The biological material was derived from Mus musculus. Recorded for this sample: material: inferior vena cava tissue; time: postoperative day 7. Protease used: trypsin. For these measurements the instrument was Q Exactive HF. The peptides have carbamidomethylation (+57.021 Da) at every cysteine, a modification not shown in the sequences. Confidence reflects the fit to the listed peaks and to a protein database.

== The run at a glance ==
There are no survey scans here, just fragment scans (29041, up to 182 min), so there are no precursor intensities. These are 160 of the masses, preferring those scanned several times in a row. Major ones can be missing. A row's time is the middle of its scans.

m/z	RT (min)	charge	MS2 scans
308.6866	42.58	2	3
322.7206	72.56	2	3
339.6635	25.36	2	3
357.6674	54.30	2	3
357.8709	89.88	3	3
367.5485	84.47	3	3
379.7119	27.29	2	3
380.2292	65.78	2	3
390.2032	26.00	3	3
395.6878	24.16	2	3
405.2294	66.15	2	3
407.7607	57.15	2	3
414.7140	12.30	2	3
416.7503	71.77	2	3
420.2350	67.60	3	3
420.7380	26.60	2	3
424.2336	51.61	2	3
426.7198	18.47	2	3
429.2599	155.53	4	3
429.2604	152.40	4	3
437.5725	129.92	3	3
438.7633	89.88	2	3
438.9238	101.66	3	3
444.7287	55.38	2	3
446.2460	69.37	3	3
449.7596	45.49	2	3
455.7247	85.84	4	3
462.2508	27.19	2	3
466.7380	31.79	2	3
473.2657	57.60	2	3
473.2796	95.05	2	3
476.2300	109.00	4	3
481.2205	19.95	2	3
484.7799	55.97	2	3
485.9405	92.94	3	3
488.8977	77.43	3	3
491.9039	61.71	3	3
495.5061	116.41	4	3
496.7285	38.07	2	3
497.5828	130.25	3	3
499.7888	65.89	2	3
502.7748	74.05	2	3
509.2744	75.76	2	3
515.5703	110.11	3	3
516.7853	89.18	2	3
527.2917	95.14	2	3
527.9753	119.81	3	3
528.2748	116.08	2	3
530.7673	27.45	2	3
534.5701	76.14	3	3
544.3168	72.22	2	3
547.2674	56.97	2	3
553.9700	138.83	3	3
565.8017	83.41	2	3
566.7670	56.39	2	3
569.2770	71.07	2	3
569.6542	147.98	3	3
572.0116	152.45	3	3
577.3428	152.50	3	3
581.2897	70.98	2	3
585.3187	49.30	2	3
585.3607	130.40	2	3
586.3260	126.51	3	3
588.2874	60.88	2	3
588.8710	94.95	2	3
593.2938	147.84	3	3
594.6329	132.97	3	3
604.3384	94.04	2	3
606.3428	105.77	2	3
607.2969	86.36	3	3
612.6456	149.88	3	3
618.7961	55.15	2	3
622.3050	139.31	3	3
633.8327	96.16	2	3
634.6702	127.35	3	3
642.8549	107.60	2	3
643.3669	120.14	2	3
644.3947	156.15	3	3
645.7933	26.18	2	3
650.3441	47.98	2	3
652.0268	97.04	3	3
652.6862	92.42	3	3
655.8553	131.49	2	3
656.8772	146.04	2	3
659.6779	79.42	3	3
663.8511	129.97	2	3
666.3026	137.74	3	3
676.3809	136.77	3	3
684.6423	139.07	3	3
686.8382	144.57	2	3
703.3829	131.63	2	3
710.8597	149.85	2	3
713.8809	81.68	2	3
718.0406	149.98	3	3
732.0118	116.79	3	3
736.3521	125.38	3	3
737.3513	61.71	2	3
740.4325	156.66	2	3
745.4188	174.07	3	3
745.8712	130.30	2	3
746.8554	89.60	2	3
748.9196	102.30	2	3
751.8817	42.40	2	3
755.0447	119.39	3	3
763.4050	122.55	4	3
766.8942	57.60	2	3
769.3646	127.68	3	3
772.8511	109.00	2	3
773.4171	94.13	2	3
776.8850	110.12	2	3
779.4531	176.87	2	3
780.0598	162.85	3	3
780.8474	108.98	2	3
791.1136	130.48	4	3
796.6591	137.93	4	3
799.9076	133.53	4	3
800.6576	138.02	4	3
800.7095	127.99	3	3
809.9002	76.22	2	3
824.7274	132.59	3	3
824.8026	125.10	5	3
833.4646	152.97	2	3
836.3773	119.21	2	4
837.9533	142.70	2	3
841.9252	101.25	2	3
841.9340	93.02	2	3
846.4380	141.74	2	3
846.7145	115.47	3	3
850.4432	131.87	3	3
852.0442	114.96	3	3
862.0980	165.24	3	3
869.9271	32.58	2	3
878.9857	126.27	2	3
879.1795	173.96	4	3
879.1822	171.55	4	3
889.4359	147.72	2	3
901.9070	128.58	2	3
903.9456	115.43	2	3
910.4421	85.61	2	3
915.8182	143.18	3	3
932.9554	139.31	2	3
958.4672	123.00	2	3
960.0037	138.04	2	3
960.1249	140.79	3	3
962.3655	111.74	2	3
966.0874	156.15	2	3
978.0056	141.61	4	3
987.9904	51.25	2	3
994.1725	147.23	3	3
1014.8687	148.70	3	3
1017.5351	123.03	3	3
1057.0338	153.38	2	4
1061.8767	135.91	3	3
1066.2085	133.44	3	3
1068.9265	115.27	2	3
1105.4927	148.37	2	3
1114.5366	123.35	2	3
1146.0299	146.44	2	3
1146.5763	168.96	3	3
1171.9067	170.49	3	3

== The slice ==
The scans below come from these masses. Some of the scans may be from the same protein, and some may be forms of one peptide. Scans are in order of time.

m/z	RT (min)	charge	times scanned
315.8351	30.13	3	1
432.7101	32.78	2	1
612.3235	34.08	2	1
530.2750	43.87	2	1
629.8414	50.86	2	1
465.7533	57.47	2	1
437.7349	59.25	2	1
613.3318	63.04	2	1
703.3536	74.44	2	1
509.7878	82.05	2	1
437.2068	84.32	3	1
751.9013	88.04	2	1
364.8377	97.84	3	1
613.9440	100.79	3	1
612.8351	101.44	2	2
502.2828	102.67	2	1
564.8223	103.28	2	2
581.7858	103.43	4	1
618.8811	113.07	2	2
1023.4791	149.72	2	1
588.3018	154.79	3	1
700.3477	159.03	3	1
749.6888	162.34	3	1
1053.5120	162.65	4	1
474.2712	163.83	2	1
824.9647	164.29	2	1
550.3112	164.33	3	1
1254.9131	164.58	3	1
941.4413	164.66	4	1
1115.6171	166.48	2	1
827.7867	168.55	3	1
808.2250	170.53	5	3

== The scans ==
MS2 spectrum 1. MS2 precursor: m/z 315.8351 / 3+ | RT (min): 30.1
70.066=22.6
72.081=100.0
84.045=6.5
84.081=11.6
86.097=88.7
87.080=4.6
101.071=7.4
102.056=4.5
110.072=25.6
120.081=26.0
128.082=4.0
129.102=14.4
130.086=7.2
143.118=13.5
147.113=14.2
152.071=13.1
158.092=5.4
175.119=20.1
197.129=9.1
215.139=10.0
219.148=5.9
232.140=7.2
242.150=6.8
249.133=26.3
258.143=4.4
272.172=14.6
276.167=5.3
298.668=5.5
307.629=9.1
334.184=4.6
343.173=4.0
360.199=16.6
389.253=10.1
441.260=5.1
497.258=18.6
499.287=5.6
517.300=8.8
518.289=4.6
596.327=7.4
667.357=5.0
First choice: QWLTGQGR (20%); or VASSPEDLK (10%); or another sequence or form (70%)
What each peak is under the best match:
y(1): 175.119
y(2): 232.140
y(3): 360.199
y(1)-NH3: 158.092
y(3)-NH3: 343.173
a(1): 101.071
immonium Q-NH3: 84.045
immonium L/I: 86.097

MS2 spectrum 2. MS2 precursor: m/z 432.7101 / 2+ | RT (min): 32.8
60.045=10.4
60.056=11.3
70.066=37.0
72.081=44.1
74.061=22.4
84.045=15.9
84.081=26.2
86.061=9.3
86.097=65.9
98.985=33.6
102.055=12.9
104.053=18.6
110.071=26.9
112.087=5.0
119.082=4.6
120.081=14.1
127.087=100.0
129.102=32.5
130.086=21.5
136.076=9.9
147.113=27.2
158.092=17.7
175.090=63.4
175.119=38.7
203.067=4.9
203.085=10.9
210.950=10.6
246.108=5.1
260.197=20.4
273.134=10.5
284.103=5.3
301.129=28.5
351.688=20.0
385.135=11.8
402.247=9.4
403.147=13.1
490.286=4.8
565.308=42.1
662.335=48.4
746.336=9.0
First choice: AMGDTEIK (99%)
Protein: Coatomer subunit beta' (Copb2, O55029)
What each peak is:
y(1): 147.113
y(2): 260.197
y(4): 490.286
y(6): 662.335
b(2): 203.085
y(1)-H2O: 129.102
y(1)-NH3: 130.086
a(2): 175.090
int GDTE: 403.147
immonium T: 74.061
immonium E-H2O: 84.045
immonium K-NH3: 84.081
immonium L/I: 86.097
immonium E: 102.055
immonium M: 104.053

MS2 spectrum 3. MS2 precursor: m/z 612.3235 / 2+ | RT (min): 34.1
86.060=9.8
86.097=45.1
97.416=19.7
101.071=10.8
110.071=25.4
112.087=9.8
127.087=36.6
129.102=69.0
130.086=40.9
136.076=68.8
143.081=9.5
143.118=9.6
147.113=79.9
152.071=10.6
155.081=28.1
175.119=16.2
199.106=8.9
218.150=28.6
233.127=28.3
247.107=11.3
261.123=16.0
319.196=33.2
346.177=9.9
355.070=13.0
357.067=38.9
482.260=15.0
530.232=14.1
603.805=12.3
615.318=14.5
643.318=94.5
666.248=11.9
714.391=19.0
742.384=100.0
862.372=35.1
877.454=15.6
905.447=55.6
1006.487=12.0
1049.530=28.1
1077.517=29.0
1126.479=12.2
First choice: RDGSNIVYTAK (99%)
Protein: DnaJ homolog subfamily B member 4 (Dnajb4, Q9D832)
What each peak is:
y(1): 147.113
y(2): 218.150
y(3): 319.196
y(4): 482.260
b(5): 530.232
b(6): 643.318
b(7): 742.384
b(8): 905.447
b(9): 1006.487
y(1)-H2O: 129.102
y(1)-NH3: 130.086
y(10)-H2O: 1049.530
a(6): 615.318
a(7): 714.391
a(8): 877.454
prec-NH3 2+: 603.805
immonium L/I: 86.097
immonium R-NH3: 112.087
immonium Y: 136.076

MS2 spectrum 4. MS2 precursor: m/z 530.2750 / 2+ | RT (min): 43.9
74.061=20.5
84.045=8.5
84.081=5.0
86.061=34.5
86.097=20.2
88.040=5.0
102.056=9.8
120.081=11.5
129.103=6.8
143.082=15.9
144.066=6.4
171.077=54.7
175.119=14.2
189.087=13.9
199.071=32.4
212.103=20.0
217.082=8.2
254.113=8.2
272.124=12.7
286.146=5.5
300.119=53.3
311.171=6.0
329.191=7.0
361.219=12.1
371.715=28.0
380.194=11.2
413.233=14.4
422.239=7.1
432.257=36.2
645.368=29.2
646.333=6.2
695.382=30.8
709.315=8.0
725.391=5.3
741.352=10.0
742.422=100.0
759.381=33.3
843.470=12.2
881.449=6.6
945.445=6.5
First choice: DTTPNVASVR (99%)
Protein: Platelet glycoprotein Ib alpha chain (Gp1ba, O35930)
What each peak is:
y(1): 175.119
y(3): 361.219
y(4): 432.257
y(6): 645.368
y(7): 742.422
y(7) 2+: 371.715
y(8): 843.470
y(8) 2+: 422.239
b(2): 217.082
y(7)-NH3: 725.391
y(8)-H2O 2+: 413.233
b(2)-H2O: 199.071
b(3)-H2O: 300.119
a(1): 88.040
a(2): 189.087
int PN: 212.103
int PNV: 311.171
immonium T: 74.061

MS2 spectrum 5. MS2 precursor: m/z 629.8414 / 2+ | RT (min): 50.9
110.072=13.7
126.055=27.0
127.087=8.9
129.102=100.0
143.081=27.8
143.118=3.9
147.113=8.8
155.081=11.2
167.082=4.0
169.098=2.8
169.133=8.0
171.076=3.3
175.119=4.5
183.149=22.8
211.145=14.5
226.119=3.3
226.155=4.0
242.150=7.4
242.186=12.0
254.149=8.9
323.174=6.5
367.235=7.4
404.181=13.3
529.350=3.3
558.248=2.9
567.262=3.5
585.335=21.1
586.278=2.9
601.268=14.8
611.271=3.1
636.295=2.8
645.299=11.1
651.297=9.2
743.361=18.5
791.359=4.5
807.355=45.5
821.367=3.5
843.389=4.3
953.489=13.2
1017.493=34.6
First choice: none found

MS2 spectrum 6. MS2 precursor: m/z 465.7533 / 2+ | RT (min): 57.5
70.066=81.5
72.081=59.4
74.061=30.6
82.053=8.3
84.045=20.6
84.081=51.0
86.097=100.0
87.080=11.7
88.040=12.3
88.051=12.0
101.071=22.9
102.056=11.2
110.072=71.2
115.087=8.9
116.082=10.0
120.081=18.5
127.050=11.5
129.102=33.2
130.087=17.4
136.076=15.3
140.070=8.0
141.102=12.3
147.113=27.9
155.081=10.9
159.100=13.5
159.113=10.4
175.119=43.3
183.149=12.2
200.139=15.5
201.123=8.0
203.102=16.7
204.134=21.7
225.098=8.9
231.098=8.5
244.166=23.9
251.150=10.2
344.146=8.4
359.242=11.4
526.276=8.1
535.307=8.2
First choice: no confident match

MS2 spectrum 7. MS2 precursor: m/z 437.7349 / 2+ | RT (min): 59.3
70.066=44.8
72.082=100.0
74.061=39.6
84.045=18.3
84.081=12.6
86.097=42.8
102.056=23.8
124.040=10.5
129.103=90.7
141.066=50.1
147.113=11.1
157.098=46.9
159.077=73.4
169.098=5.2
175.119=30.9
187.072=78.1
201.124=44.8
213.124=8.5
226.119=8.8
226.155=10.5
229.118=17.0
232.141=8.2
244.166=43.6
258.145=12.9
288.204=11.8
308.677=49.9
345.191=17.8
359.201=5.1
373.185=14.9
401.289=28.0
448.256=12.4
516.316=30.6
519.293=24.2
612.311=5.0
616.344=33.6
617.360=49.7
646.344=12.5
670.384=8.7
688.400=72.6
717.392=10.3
First choice: GEATDLLR (99%)
Protein: Caveolae-associated protein 1 (Cavin1, O54724)
What each peak is:
y(1): 175.119
y(2): 288.204
y(3): 401.289
y(4): 516.316
y(5): 617.360
y(6): 688.400
b(2): 187.072
y(6)-H2O: 670.384
a(2): 159.077
immonium T: 74.061
immonium E-H2O: 84.045
immonium L/I: 86.097
immonium E: 102.056
Further peaks fit a co-eluting peptide: GVTPAGFPK [z=2] - y(1) 147.113, b(2) 157.098, y(2) 244.166, b(3) 258.145, y(4) 448.256, y(5) 519.293, y(6) 616.344, y(7) 717.392

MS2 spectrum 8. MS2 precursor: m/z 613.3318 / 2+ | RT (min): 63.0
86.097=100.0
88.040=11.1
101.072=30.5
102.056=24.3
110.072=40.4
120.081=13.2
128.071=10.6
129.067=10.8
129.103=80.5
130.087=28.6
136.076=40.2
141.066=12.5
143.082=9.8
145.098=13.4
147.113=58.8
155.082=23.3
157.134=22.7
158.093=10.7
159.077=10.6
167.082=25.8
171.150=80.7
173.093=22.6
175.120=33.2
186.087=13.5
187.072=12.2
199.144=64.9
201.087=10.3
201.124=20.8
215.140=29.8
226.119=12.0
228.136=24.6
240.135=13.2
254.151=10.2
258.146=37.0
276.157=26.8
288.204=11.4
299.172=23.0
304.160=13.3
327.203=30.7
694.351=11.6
First choice: none found

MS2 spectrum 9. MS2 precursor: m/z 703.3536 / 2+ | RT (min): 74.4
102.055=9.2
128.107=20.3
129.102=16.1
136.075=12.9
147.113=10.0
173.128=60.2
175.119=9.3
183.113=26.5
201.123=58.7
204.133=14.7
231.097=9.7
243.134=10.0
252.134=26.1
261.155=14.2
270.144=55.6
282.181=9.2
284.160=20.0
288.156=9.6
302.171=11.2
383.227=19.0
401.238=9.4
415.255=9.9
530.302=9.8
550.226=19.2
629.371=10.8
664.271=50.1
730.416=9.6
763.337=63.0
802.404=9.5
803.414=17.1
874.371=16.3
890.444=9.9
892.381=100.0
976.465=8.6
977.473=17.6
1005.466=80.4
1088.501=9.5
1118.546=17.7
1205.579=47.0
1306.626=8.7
First choice: VTSLLEVNCENK (99%)
Protein: Platelet glycoprotein Ib alpha chain (Gp1ba, O35930)
What each peak is:
y(1): 147.113
y(2): 261.155
y(4): 550.226
y(5): 664.271
y(6): 763.337
y(7): 892.381
y(8): 1005.466
y(9): 1118.546
y(10): 1205.579
y(11): 1306.626
b(2): 201.123
b(3): 288.156
b(4): 401.238
y(1)-H2O: 129.102
y(7)-H2O: 874.371
b(2)-H2O: 183.113
b(3)-H2O: 270.144
b(4)-H2O: 383.227
a(2): 173.128
int LE: 243.134
int TSL-H2O: 284.160
int TSL: 302.171
int TSLL: 415.255
immonium E: 102.055

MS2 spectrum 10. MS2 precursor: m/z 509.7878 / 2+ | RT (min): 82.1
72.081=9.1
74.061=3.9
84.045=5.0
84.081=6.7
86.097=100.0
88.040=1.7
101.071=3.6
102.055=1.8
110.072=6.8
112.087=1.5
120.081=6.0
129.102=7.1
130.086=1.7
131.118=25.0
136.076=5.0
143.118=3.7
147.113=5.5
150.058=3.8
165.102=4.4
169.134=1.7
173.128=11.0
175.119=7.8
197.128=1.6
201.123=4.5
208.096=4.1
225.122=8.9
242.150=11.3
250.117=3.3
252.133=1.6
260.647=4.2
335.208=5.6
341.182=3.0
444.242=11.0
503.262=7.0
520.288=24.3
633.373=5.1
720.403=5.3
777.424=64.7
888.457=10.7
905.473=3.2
First choice: LQGSLPTFR (99%)
Protein: Platelet glycoprotein Ib alpha chain (Gp1ba, O35930)
What each peak is:
y(1): 175.119
y(4): 520.288
y(4) 2+: 260.647
y(5): 633.373
y(6): 720.403
y(7): 777.424
b(2): 242.150
y(4)-NH3: 503.262
y(4)-NH3 2+: 252.133
y(8)-NH3: 888.457
y(8)-H2O 2+: 444.242
b(2)-NH3: 225.122
int SL-CO: 173.128
int SL: 201.123
immonium T: 74.061
immonium Q-NH3: 84.045
immonium L/I: 86.097
immonium Q: 101.071
immonium R-NH3: 112.087
immonium F: 120.081

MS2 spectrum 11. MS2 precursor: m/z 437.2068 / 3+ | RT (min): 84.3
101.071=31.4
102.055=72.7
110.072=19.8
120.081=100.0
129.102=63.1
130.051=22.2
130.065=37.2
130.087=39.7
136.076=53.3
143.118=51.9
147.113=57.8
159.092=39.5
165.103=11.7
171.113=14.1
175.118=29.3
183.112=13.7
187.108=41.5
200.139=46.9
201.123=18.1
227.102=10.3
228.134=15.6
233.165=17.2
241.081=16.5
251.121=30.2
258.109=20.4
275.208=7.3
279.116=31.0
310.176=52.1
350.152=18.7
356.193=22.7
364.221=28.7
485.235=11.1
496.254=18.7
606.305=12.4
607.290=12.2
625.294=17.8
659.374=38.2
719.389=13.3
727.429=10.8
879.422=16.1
First choice: NLQEAEEWYK (99%)
Protein: Vimentin (Vim, P20152) (or a close relative)
What each peak is:
y(1): 147.113
y(2): 310.176
y(3): 496.254
y(4): 625.294
b(2): 228.134
b(3): 356.193
b(4): 485.235
y(1)-H2O: 129.102
y(1)-NH3: 130.087
y(4)-H2O: 607.290
a(2): 200.139
immonium Q: 101.071
immonium E: 102.055
immonium Y: 136.076
immonium W: 159.092

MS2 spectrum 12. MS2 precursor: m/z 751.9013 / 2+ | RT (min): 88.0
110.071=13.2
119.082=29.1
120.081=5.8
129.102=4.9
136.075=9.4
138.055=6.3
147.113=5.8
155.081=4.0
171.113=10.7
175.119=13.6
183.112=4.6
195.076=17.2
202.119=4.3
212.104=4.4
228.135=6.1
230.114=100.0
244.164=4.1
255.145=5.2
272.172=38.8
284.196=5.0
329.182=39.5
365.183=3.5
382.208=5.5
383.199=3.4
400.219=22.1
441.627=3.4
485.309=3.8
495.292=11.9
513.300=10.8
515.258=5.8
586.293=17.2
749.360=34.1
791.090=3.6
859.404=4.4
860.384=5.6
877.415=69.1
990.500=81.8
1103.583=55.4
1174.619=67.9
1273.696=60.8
First choice: TQVALIQYANEPR (99%)
Protein: Integrin alpha-2 (Itga2, Q62469)
What each peak is:
y(1): 175.119
y(2): 272.172
y(4): 515.258
y(5): 586.293
y(6): 749.360
y(7): 877.415
y(8): 990.500
y(9): 1103.583
y(10): 1174.619
y(11): 1273.696
b(2): 230.114
b(3): 329.182
b(4): 400.219
b(5): 513.300
y(2)-NH3: 255.145
y(7)-H2O: 859.404
y(7)-NH3: 860.384
b(2)-H2O: 212.104
b(4)-H2O: 382.208
b(5)-H2O: 495.292
a(2): 202.119
a(5): 485.309
int VA: 171.113
int QV: 228.135
int VAL: 284.196
immonium Y: 136.075

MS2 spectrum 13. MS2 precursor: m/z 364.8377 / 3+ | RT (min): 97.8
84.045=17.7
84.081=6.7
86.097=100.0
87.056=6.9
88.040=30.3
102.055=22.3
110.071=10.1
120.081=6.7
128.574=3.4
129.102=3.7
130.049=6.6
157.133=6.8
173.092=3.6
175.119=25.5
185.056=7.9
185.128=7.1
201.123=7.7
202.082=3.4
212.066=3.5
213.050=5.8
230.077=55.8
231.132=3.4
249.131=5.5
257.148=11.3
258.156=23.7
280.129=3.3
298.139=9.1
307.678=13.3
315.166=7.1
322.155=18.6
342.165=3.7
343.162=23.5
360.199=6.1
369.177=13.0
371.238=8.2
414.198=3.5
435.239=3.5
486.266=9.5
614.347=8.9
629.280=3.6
First choice: DNLAEDIM[+15.9949]R (99%)
Protein: Vimentin (Vim, P20152)
What each peak is:
y(1): 175.119
y(2): 322.155
y(3): 435.239
b(2): 230.077
b(3): 343.162
b(4): 414.198
y(2)-CH4SO: 258.156
y(3)-CH4SO: 371.238
y(4)-CH4SO: 486.266
b(2)-H2O: 212.066
b(2)-NH3: 213.050
a(1): 88.040
a(2): 202.082
a(3): 315.166
int LA-CO: 157.133
int LA: 185.128
immonium E-H2O: 84.045
immonium L/I: 86.097
immonium N: 87.056
immonium E: 102.055

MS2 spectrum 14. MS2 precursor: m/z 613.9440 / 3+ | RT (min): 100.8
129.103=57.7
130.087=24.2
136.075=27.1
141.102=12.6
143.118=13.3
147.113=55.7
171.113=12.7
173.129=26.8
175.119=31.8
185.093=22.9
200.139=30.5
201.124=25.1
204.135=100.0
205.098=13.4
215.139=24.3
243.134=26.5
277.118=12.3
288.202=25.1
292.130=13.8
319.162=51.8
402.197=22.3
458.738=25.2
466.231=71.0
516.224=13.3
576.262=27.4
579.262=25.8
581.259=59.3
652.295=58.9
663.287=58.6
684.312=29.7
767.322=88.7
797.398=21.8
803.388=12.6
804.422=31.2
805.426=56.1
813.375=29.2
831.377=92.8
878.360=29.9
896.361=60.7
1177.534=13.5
First choice: FGSFHSPALEDADFDGK (99%)
Protein: EH domain-containing protein 2 (Ehd2, Q8BH64)
What each peak is:
y(1): 147.113
y(2): 204.135
y(3): 319.162
y(4): 466.231
y(5): 581.259
y(6): 652.295
y(7): 767.322
y(8): 896.361
y(11): 1177.534
b(2): 205.098
b(3): 292.130
b(5): 576.262
b(6): 663.287
b(8): 831.377
y(1)-H2O: 129.103
y(1)-NH3: 130.087
y(8)-H2O: 878.360
b(8)-H2O: 813.375
a(8): 803.388
int SP: 185.093
int LE-CO: 215.139
int LE: 243.134

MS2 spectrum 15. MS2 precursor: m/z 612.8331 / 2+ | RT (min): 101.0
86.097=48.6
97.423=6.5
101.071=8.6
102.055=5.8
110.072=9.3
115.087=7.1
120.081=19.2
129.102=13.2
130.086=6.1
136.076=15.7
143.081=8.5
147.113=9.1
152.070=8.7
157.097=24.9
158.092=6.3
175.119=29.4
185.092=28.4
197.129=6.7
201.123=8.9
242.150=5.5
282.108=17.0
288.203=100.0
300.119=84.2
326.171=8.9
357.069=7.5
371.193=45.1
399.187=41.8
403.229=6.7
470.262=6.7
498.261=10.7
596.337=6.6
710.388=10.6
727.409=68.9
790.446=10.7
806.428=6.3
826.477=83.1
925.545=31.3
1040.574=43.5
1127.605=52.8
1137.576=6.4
First choice: PSDVVNPLDLR (99%)
Protein: Integrin alpha-2 (Itga2, Q62469)
What each peak is:
y(1): 175.119
y(2): 288.203
y(3): 403.229
y(6): 727.409
y(7): 826.477
y(8): 925.545
y(9): 1040.574
y(10): 1127.605
b(2): 185.092
b(3): 300.119
b(4): 399.187
b(5): 498.261
y(1)-NH3: 158.092
y(5)-NH3: 596.337
y(6)-NH3: 710.388
b(3)-H2O: 282.108
a(2): 157.097
a(4): 371.193
a(5): 470.262
int PLD: 326.171
immonium L/I: 86.097

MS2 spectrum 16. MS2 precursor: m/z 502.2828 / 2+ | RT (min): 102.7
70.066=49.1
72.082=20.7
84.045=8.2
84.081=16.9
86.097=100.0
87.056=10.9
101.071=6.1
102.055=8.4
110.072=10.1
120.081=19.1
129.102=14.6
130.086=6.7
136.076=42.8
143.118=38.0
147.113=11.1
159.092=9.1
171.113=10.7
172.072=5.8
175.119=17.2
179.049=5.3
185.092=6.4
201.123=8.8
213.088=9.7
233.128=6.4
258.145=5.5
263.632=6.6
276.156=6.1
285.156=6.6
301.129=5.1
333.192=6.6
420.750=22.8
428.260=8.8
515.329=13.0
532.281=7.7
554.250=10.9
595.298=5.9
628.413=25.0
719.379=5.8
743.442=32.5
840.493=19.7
First choice: YPDLNLIR (70%); or YPDLNLLR (30%)
Protein: Nuclear autoantigen Sp-100 (Sp100, O35892) (or a close relative)
What each peak is under the best match:
y(1): 175.119
y(4): 515.329
y(5): 628.413
y(6): 743.442
y(7): 840.493
y(7) 2+: 420.750
a(2): 233.128
int PD-CO: 185.092
int PD: 213.088
immonium P: 70.066
immonium L/I: 86.097
immonium N: 87.056
immonium Y: 136.076

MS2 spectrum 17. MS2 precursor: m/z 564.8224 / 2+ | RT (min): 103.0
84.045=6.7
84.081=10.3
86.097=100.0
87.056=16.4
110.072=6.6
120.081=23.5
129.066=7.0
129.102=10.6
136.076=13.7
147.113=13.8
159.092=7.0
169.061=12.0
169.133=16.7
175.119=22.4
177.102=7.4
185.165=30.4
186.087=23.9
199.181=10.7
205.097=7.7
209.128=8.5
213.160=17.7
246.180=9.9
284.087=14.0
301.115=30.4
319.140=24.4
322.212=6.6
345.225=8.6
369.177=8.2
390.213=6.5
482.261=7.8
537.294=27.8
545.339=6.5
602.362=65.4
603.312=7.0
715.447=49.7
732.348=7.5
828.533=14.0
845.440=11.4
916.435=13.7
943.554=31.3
First choice: GQDLLGTVGIR (99%)
Protein: Platelet glycoprotein Ib alpha chain (Gp1ba, O35930)
What each peak is:
y(1): 175.119
y(3): 345.225
y(5): 545.339
y(6): 602.362
y(7): 715.447
y(8): 828.533
y(9): 943.554
b(2): 186.087
b(3): 301.115
b(2)-NH3: 169.061
b(3)-NH3: 284.087
immonium Q-NH3: 84.045
immonium L/I: 86.097

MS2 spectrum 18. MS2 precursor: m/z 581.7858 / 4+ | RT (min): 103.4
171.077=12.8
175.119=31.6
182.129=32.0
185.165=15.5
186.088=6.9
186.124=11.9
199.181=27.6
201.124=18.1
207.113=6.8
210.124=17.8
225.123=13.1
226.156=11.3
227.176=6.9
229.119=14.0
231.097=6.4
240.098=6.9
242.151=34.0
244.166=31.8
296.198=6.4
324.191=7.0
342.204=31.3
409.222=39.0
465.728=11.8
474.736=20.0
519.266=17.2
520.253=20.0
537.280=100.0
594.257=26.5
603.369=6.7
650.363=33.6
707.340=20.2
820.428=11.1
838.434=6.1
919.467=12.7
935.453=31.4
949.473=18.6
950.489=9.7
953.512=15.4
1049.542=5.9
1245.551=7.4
First choice: LQEEMLQREEAESTLQSFR (90%)
Protein: Vimentin (Vim, P20152)
What each peak is:
y(1): 175.119
y(3): 409.222
y(4): 537.280
y(5): 650.363
b(2): 242.151
y(4)-H2O: 519.266
y(4)-NH3: 520.253
y(7)-H2O: 820.428
y(8)-H2O: 949.473
b(2)-NH3: 225.123

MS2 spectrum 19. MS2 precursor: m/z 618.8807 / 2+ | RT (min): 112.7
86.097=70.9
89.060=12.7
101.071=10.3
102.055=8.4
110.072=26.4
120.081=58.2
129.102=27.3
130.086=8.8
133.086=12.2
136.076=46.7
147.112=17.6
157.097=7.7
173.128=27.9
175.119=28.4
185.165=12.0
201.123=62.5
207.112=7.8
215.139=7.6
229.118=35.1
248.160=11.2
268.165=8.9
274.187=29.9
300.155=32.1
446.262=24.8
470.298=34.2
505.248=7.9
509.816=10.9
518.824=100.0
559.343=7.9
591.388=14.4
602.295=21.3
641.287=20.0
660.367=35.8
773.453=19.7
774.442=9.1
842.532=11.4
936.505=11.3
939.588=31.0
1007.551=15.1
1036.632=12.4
First choice: SLPPGLLLPTTK (99%)
Protein: Platelet glycoprotein Ib alpha chain (Gp1ba, O35930)
What each peak is:
y(1): 147.112
y(2): 248.160
y(4): 446.262
y(5): 559.343
y(8): 842.532
y(9): 939.588
y(9) 2+: 470.298
y(10): 1036.632
y(10) 2+: 518.824
b(2): 201.123
y(1)-H2O: 129.102
y(1)-NH3: 130.086
y(10)-H2O 2+: 509.816
a(2): 173.128
int PGL: 268.165
int PTT: 300.155
int PPGLLL: 591.388
immonium L/I: 86.097

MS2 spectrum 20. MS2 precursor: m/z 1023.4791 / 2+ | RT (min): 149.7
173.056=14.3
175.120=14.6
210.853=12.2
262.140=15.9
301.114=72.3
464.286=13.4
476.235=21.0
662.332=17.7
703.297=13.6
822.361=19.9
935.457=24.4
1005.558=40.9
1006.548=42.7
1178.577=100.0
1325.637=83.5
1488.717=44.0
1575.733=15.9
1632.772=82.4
First choice: GDQIGSYFGSVLCSVDVDK (99%)
Protein: Integrin alpha-2 (Itga2, Q62469)
What each peak is:
y(2): 262.140
y(4): 476.235
y(6): 662.332
y(7): 822.361
y(8): 935.457
y(11): 1178.577
y(12): 1325.637
y(13): 1488.717
y(14): 1575.733
y(15): 1632.772
b(2): 173.056
b(3): 301.114
b(7)-H2O: 703.297

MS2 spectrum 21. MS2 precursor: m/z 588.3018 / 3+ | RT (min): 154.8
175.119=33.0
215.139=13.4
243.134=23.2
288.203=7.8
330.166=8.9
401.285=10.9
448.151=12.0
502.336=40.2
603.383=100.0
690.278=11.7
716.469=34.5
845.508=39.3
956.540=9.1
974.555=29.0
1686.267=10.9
First choice: LESMNDVEELTTLLR (99%)
Protein: Smoothelin (Smtn, Q921U8)
What each peak is:
y(1): 175.119
y(2): 288.203
y(3): 401.285
y(4): 502.336
y(5): 603.383
y(6): 716.469
y(7): 845.508
y(8): 974.555
b(2): 243.134
b(3): 330.166
b(6): 690.278
y(8)-H2O: 956.540
a(2): 215.139
int SMND: 448.151

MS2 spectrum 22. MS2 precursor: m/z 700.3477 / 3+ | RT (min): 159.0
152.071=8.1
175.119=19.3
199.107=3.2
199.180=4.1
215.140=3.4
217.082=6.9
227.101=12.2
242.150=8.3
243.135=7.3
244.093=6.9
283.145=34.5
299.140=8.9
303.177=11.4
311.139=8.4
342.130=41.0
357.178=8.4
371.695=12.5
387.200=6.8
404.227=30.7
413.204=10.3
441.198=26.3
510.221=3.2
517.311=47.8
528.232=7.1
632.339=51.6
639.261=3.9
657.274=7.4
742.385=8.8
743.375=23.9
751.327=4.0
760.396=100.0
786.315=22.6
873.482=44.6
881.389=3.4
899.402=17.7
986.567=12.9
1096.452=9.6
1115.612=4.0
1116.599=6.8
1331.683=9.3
First choice: unassigned

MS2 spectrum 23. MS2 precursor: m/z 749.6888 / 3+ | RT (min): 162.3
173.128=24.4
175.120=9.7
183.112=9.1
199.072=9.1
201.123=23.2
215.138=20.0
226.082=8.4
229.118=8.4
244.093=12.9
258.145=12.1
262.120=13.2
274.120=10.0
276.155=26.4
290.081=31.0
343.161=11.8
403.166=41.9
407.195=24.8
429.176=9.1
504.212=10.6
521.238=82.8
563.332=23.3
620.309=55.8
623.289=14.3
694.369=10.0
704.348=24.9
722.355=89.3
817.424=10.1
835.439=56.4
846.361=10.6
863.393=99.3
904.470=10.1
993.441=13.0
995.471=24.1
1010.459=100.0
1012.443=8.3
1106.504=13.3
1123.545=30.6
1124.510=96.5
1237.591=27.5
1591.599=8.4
First choice: KFDMTVLCELFNEVNMEK (99%)
Protein: Nuclear autoantigen Sp-100 (Sp100, O35892)
What each peak is:
y(2): 276.155
y(3): 407.195
y(4): 521.238
y(5): 620.309
y(7): 863.393
y(8): 1010.459
y(9): 1123.545
b(5): 623.289
b(6): 722.355
b(7): 835.439
b(8): 995.471
b(9): 1124.510
b(10): 1237.591
y(2)-H2O: 258.145
y(4)-NH3: 504.212
y(7)-NH3: 846.361
y(8)-NH3: 993.441
b(6)-H2O: 704.348
b(7)-H2O: 817.424
b(9)-H2O: 1106.504
int TV-CO: 173.128
int TV-H2O: 183.112
int TV: 201.123
int NE-H2O: 226.082
int EV: 229.118
int NE: 244.093
int FN: 262.120
int LC: 274.120
int CE: 290.081
int NEV: 343.161
int LCE: 403.166

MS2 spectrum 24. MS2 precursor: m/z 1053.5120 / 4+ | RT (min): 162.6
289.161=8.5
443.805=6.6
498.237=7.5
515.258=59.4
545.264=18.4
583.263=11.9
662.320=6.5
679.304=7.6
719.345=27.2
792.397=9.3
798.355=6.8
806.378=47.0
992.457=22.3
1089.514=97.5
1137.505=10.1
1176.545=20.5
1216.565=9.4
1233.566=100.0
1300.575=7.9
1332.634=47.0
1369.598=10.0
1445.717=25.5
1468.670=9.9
First choice: IFSGPSSEQFGYSVQQLTNPQGNWLLVGSPWSGFPENR (90%)
Protein: Integrin alpha-2 (Itga2, Q62469)
What each peak is:
y(2): 289.161
y(4): 515.258
y(5): 662.320
y(6): 719.345
y(7): 806.378
y(8): 992.457
y(9): 1089.514
y(9) 2+: 545.264
y(10): 1176.545
y(11): 1233.566
y(12): 1332.634
y(13): 1445.717
b(11): 1137.505
b(12): 1300.575
y(4)-NH3: 498.237
b(13)-H2O: 1369.598
b(14)-H2O: 1468.670
int PQGNW: 583.263

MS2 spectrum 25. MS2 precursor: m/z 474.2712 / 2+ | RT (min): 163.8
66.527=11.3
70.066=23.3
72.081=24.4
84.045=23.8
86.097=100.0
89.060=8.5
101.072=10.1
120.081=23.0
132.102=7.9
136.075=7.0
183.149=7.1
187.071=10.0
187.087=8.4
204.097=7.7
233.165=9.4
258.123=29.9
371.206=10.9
First choice: not identified

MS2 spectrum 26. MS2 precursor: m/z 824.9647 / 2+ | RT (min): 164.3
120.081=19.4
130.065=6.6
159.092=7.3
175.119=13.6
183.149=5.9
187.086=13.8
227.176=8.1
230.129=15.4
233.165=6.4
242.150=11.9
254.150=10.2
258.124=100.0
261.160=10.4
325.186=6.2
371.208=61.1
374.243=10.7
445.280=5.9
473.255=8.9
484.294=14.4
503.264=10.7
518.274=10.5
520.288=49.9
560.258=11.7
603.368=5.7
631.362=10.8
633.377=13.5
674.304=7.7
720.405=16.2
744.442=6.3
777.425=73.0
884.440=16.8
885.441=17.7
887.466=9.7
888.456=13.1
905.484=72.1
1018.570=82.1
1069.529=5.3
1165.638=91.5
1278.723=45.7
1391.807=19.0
Against scan 10, the neutral mass is about 630.35 Da heavier. Shared peaks include scan 10's y(1), y(4), y(5), y(6) and y(7).
First choice: AWLLFLQGSLPTFR (99%)
Protein: Platelet glycoprotein Ib alpha chain (Gp1ba, O35930)
What each peak is:
y(1): 175.119
y(4): 520.288
y(5): 633.377
y(6): 720.405
y(7): 777.425
y(8): 905.484
y(9): 1018.570
y(10): 1165.638
y(11): 1278.723
y(12): 1391.807
b(2): 258.124
b(3): 371.208
b(4): 484.294
b(5): 631.362
b(6): 744.442
y(4)-NH3: 503.264
y(8)-NH3: 888.456
a(2): 230.129
a(5): 603.368
int LL: 227.176
int LF-CO: 233.165
int LQ: 242.150
int LF: 261.160
int LLF: 374.243
immonium F: 120.081
immonium W: 159.092

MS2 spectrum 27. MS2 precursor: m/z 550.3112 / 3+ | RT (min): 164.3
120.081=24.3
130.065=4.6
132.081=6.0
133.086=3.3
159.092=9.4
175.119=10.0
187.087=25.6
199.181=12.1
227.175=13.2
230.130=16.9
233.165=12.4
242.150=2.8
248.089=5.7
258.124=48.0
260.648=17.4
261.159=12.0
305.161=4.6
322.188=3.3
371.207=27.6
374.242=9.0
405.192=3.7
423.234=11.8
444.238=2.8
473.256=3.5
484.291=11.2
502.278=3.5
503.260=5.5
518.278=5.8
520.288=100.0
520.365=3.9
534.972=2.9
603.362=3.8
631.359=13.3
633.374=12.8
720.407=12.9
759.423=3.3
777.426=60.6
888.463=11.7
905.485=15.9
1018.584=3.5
The same neutral mass as scan 26, at another charge and at about the same time. Shared peaks include scan 26's b(4), b(5), y(1), y(4), y(5), y(6), y(7) and y(8).
First choice: AWLLFLQGSLPTFR (99%)
Protein: Platelet glycoprotein Ib alpha chain (Gp1ba, O35930)
What each peak is:
y(1): 175.119
y(2): 322.188
y(3): 423.234
y(4): 520.288
y(4) 2+: 260.648
y(5): 633.374
y(6): 720.407
y(7): 777.426
y(8): 905.485
b(2): 258.124
b(3): 371.207
b(4): 484.291
b(5): 631.359
y(2)-NH3: 305.161
y(4)-H2O: 502.278
y(4)-NH3: 503.260
y(7)-H2O: 759.423
y(8)-NH3: 888.463
y(8)-H2O 2+: 444.238
a(2): 230.130
a(5): 603.362
int LL-CO: 199.181
int LL: 227.175
int LF-CO: 233.165
int LQ: 242.150
int LF: 261.159
int LLF: 374.242
immonium F: 120.081
immonium W: 159.092

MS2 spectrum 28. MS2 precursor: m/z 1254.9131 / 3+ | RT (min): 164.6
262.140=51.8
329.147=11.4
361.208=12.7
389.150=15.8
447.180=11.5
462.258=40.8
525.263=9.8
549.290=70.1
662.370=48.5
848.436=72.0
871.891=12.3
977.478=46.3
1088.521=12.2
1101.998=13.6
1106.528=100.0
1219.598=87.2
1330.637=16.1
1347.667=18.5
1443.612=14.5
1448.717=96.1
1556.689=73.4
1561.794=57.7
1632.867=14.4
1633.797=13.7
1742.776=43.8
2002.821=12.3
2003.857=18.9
First choice: VAYTEADYYHTELWMEQALTQLEEGELSTVDK (99%)
Protein: Prolyl 4-hydroxylase subunit alpha-1 (P4ha1, Q60715)
What each peak is:
y(2): 262.140
y(3): 361.208
y(4): 462.258
y(5): 549.290
y(6): 662.370
y(8): 848.436
y(9): 977.478
y(10): 1106.528
y(11): 1219.598
y(12): 1347.667
y(13): 1448.717
y(14): 1561.794
b(12): 1443.612
b(13): 1556.689
b(14): 1742.776
b(14) 2+: 871.891
y(10)-H2O: 1088.521
y(12)-NH3: 1330.637
int EQA: 329.147
int MEQ: 389.150

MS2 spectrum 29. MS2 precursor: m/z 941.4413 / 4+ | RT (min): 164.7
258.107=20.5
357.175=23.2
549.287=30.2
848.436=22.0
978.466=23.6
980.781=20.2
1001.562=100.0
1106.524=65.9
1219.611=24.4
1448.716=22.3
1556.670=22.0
The same neutral mass as scan 28, at another charge and at about the same time. Shared peaks include that scan's b(13), y(5), y(8), y(10), y(11) and y(13).
First choice: VAYTEADYYHTELWMEQALTQLEEGELSTVDK (60%); or another sequence or form (40%)
Protein: Prolyl 4-hydroxylase subunit alpha-1 (P4ha1, Q60715), if the peptide is right
What each peak is:
y(5): 549.287
y(8): 848.436
y(10): 1106.524
y(11): 1219.611
y(13): 1448.716
b(13): 1556.670
int EQ: 258.107

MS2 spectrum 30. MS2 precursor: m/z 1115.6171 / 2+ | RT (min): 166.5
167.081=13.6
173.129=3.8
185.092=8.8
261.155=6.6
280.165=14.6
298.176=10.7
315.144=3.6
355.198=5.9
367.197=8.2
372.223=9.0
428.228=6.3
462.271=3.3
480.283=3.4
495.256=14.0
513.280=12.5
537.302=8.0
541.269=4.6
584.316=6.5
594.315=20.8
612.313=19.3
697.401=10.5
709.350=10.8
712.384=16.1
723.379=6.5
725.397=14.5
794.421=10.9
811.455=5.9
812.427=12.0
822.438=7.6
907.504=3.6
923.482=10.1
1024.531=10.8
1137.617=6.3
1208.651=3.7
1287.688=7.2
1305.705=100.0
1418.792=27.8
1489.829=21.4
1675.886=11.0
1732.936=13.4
First choice: SLPSLGWALPALTTLDVSFNK (85%); or another sequence or form (15%)
Protein: Platelet glycoprotein Ib alpha chain (Gp1ba, O35930)
What each peak is:
y(2): 261.155
y(4): 495.256
y(6): 709.350
y(7): 822.438
y(8): 923.482
y(9): 1024.531
y(10): 1137.617
y(11): 1208.651
y(12): 1305.705
y(13): 1418.792
y(14): 1489.829
y(15): 1675.886
y(16): 1732.936
b(3): 298.176
b(8): 812.427
y(12)-H2O: 1287.688
b(3)-H2O: 280.165
b(4)-H2O: 367.197
b(5)-H2O: 480.283
b(6)-H2O: 537.302
b(7)-H2O: 723.379
b(8)-H2O: 794.421
b(9)-H2O: 907.504
a(2): 173.129
int PS-H2O: 167.081
int PS: 185.092
int GWA: 315.144
int PSLG: 355.198
int LGWA: 428.228
int PSLGWA: 612.313

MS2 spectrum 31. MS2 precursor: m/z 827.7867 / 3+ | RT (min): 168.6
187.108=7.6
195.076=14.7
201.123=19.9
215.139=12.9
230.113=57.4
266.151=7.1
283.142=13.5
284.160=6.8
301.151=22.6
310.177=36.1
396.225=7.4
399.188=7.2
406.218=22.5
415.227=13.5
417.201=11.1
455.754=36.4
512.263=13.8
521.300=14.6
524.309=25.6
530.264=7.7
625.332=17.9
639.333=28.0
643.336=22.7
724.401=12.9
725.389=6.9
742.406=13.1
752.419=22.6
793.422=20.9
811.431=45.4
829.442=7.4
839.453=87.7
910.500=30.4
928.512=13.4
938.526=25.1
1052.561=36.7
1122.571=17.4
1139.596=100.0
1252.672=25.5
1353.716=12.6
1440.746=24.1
First choice: TQAQTIVSVLSTLSNVSLDTIYK (99%)
Protein: Coiled-coil domain-containing protein 90B, mitochondrial (Ccdc90b, Q8C3X2)
What each peak is:
y(2): 310.177
y(4): 524.309
y(5): 639.333
y(6): 752.419
y(7): 839.453
y(8): 938.526
y(9): 1052.561
y(10): 1139.596
y(11): 1252.672
y(12): 1353.716
y(13): 1440.746
b(2): 230.113
b(3): 301.151
b(5): 530.264
b(6): 643.336
b(7): 742.406
b(8): 829.442
b(9): 928.512
y(10)-NH3: 1122.571
b(3)-H2O: 283.142
b(6)-H2O: 625.332
b(7)-H2O: 724.401
b(7)-NH3: 725.389
b(8)-H2O: 811.431
b(9)-H2O: 910.500
int VS: 187.108
int LS: 201.123
int TI: 215.139
int SLDT: 417.201

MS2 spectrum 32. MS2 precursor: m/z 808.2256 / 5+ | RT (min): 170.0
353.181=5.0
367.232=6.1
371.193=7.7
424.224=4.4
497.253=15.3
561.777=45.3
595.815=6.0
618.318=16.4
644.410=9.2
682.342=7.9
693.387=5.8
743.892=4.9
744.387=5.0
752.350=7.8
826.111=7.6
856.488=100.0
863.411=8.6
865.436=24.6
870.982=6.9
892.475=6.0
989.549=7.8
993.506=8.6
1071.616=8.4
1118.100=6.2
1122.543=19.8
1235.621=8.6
First choice: KLHDEEIQELQAQIQEQHVQIDVDVSKPDLTAALR (90%)
Protein: Vimentin (Vim, P20152)
What each peak is:
y(6): 644.410
y(8): 856.488
y(10): 1071.616
y(16) 2+: 870.982
b(6): 752.350
b(7): 865.436
b(8): 993.506
b(8) 2+: 497.253
b(9): 1122.543
b(9) 2+: 561.777
b(10): 1235.621
b(10) 2+: 618.318
b(11) 2+: 682.342
b(7)-H2O 2+: 424.224
int EIQ-H2O: 353.181
int EIQ: 371.193

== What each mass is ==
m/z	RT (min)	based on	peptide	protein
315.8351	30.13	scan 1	QWLTGQGR (only a guess)	-
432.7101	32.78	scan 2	AMGDTEIK	Copb2
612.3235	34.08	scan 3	RDGSNIVYTAK	Dnajb4
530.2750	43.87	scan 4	DTTPNVASVR	Gp1ba
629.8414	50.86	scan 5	no label	-
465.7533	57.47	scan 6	no label	-
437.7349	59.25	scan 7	GEATDLLR	Cavin1
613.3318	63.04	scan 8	no label	-
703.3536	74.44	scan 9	VTSLLEVNCENK	Gp1ba
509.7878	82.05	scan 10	LQGSLPTFR	Gp1ba
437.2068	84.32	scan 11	NLQEAEEWYK	Vim (or a close relative)
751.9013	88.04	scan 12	TQVALIQYANEPR	Itga2
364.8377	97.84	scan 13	DNLAEDIM[+15.9949]R	Vim
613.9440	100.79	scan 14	FGSFHSPALEDADFDGK	Ehd2
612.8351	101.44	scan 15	PSDVVNPLDLR	Itga2
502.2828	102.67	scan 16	YPDLNLIR (I or L uncertain)	Sp100 (or a close relative)
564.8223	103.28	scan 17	GQDLLGTVGIR	Gp1ba
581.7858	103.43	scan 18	LQEEMLQREEAESTLQSFR	Vim
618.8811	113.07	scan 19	SLPPGLLLPTTK	Gp1ba
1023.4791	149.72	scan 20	GDQIGSYFGSVLCSVDVDK	Itga2
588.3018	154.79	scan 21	LESMNDVEELTTLLR	Smtn
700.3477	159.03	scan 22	no label	-
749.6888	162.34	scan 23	KFDMTVLCELFNEVNMEK	Sp100
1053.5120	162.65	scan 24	IFSGPSSEQFGYSVQQLTNPQGNWLLVGSPWSGFPENR	Itga2
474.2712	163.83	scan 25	no label	-
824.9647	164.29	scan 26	AWLLFLQGSLPTFR	Gp1ba
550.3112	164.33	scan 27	AWLLFLQGSLPTFR	Gp1ba
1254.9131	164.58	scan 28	VAYTEADYYHTELWMEQALTQLEEGELSTVDK	P4ha1
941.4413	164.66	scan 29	VAYTEADYYHTELWMEQALTQLEEGELSTVDK (uncertain)	P4ha1, if the peptide is right
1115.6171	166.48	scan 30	SLPSLGWALPALTTLDVSFNK	Gp1ba
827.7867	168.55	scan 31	TQAQTIVSVLSTLSNVSLDTIYK	Ccdc90b
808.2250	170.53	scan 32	KLHDEEIQELQAQIQEQHVQIDVDVSKPDLTAALR	Vim

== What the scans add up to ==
- Scans 4, 9, 10, 17, 19, 26, 27 and 30: 7 peptides of Platelet glycoprotein Ib alpha chain (Gp1ba, O35930). These scans cover residues 25-36, 107-127, 154-165, 254-263, 675-688 and 718-728 of its 734 residues.
- Scans 11, 13, 18 and 32: 4 peptides of Vimentin (Vim, P20152). These scans cover residues 176-184, 189-207, 236-270 and 283-292 of its 466 residues. 1 of the peptides could also come from a close relative.
- Scans 12, 15, 20 and 24: 4 peptides of Integrin alpha-2 (Itga2, Q62469). These scans cover residues 36-73, 206-218, 481-499 and 744-754 of its 1178 residues.
- Scans 16 and 23: 2 peptides of Nuclear autoantigen Sp-100 (Sp100, O35892). These scans cover residues 88-113 of its 482 residues. 1 of the peptides could also come from a close relative.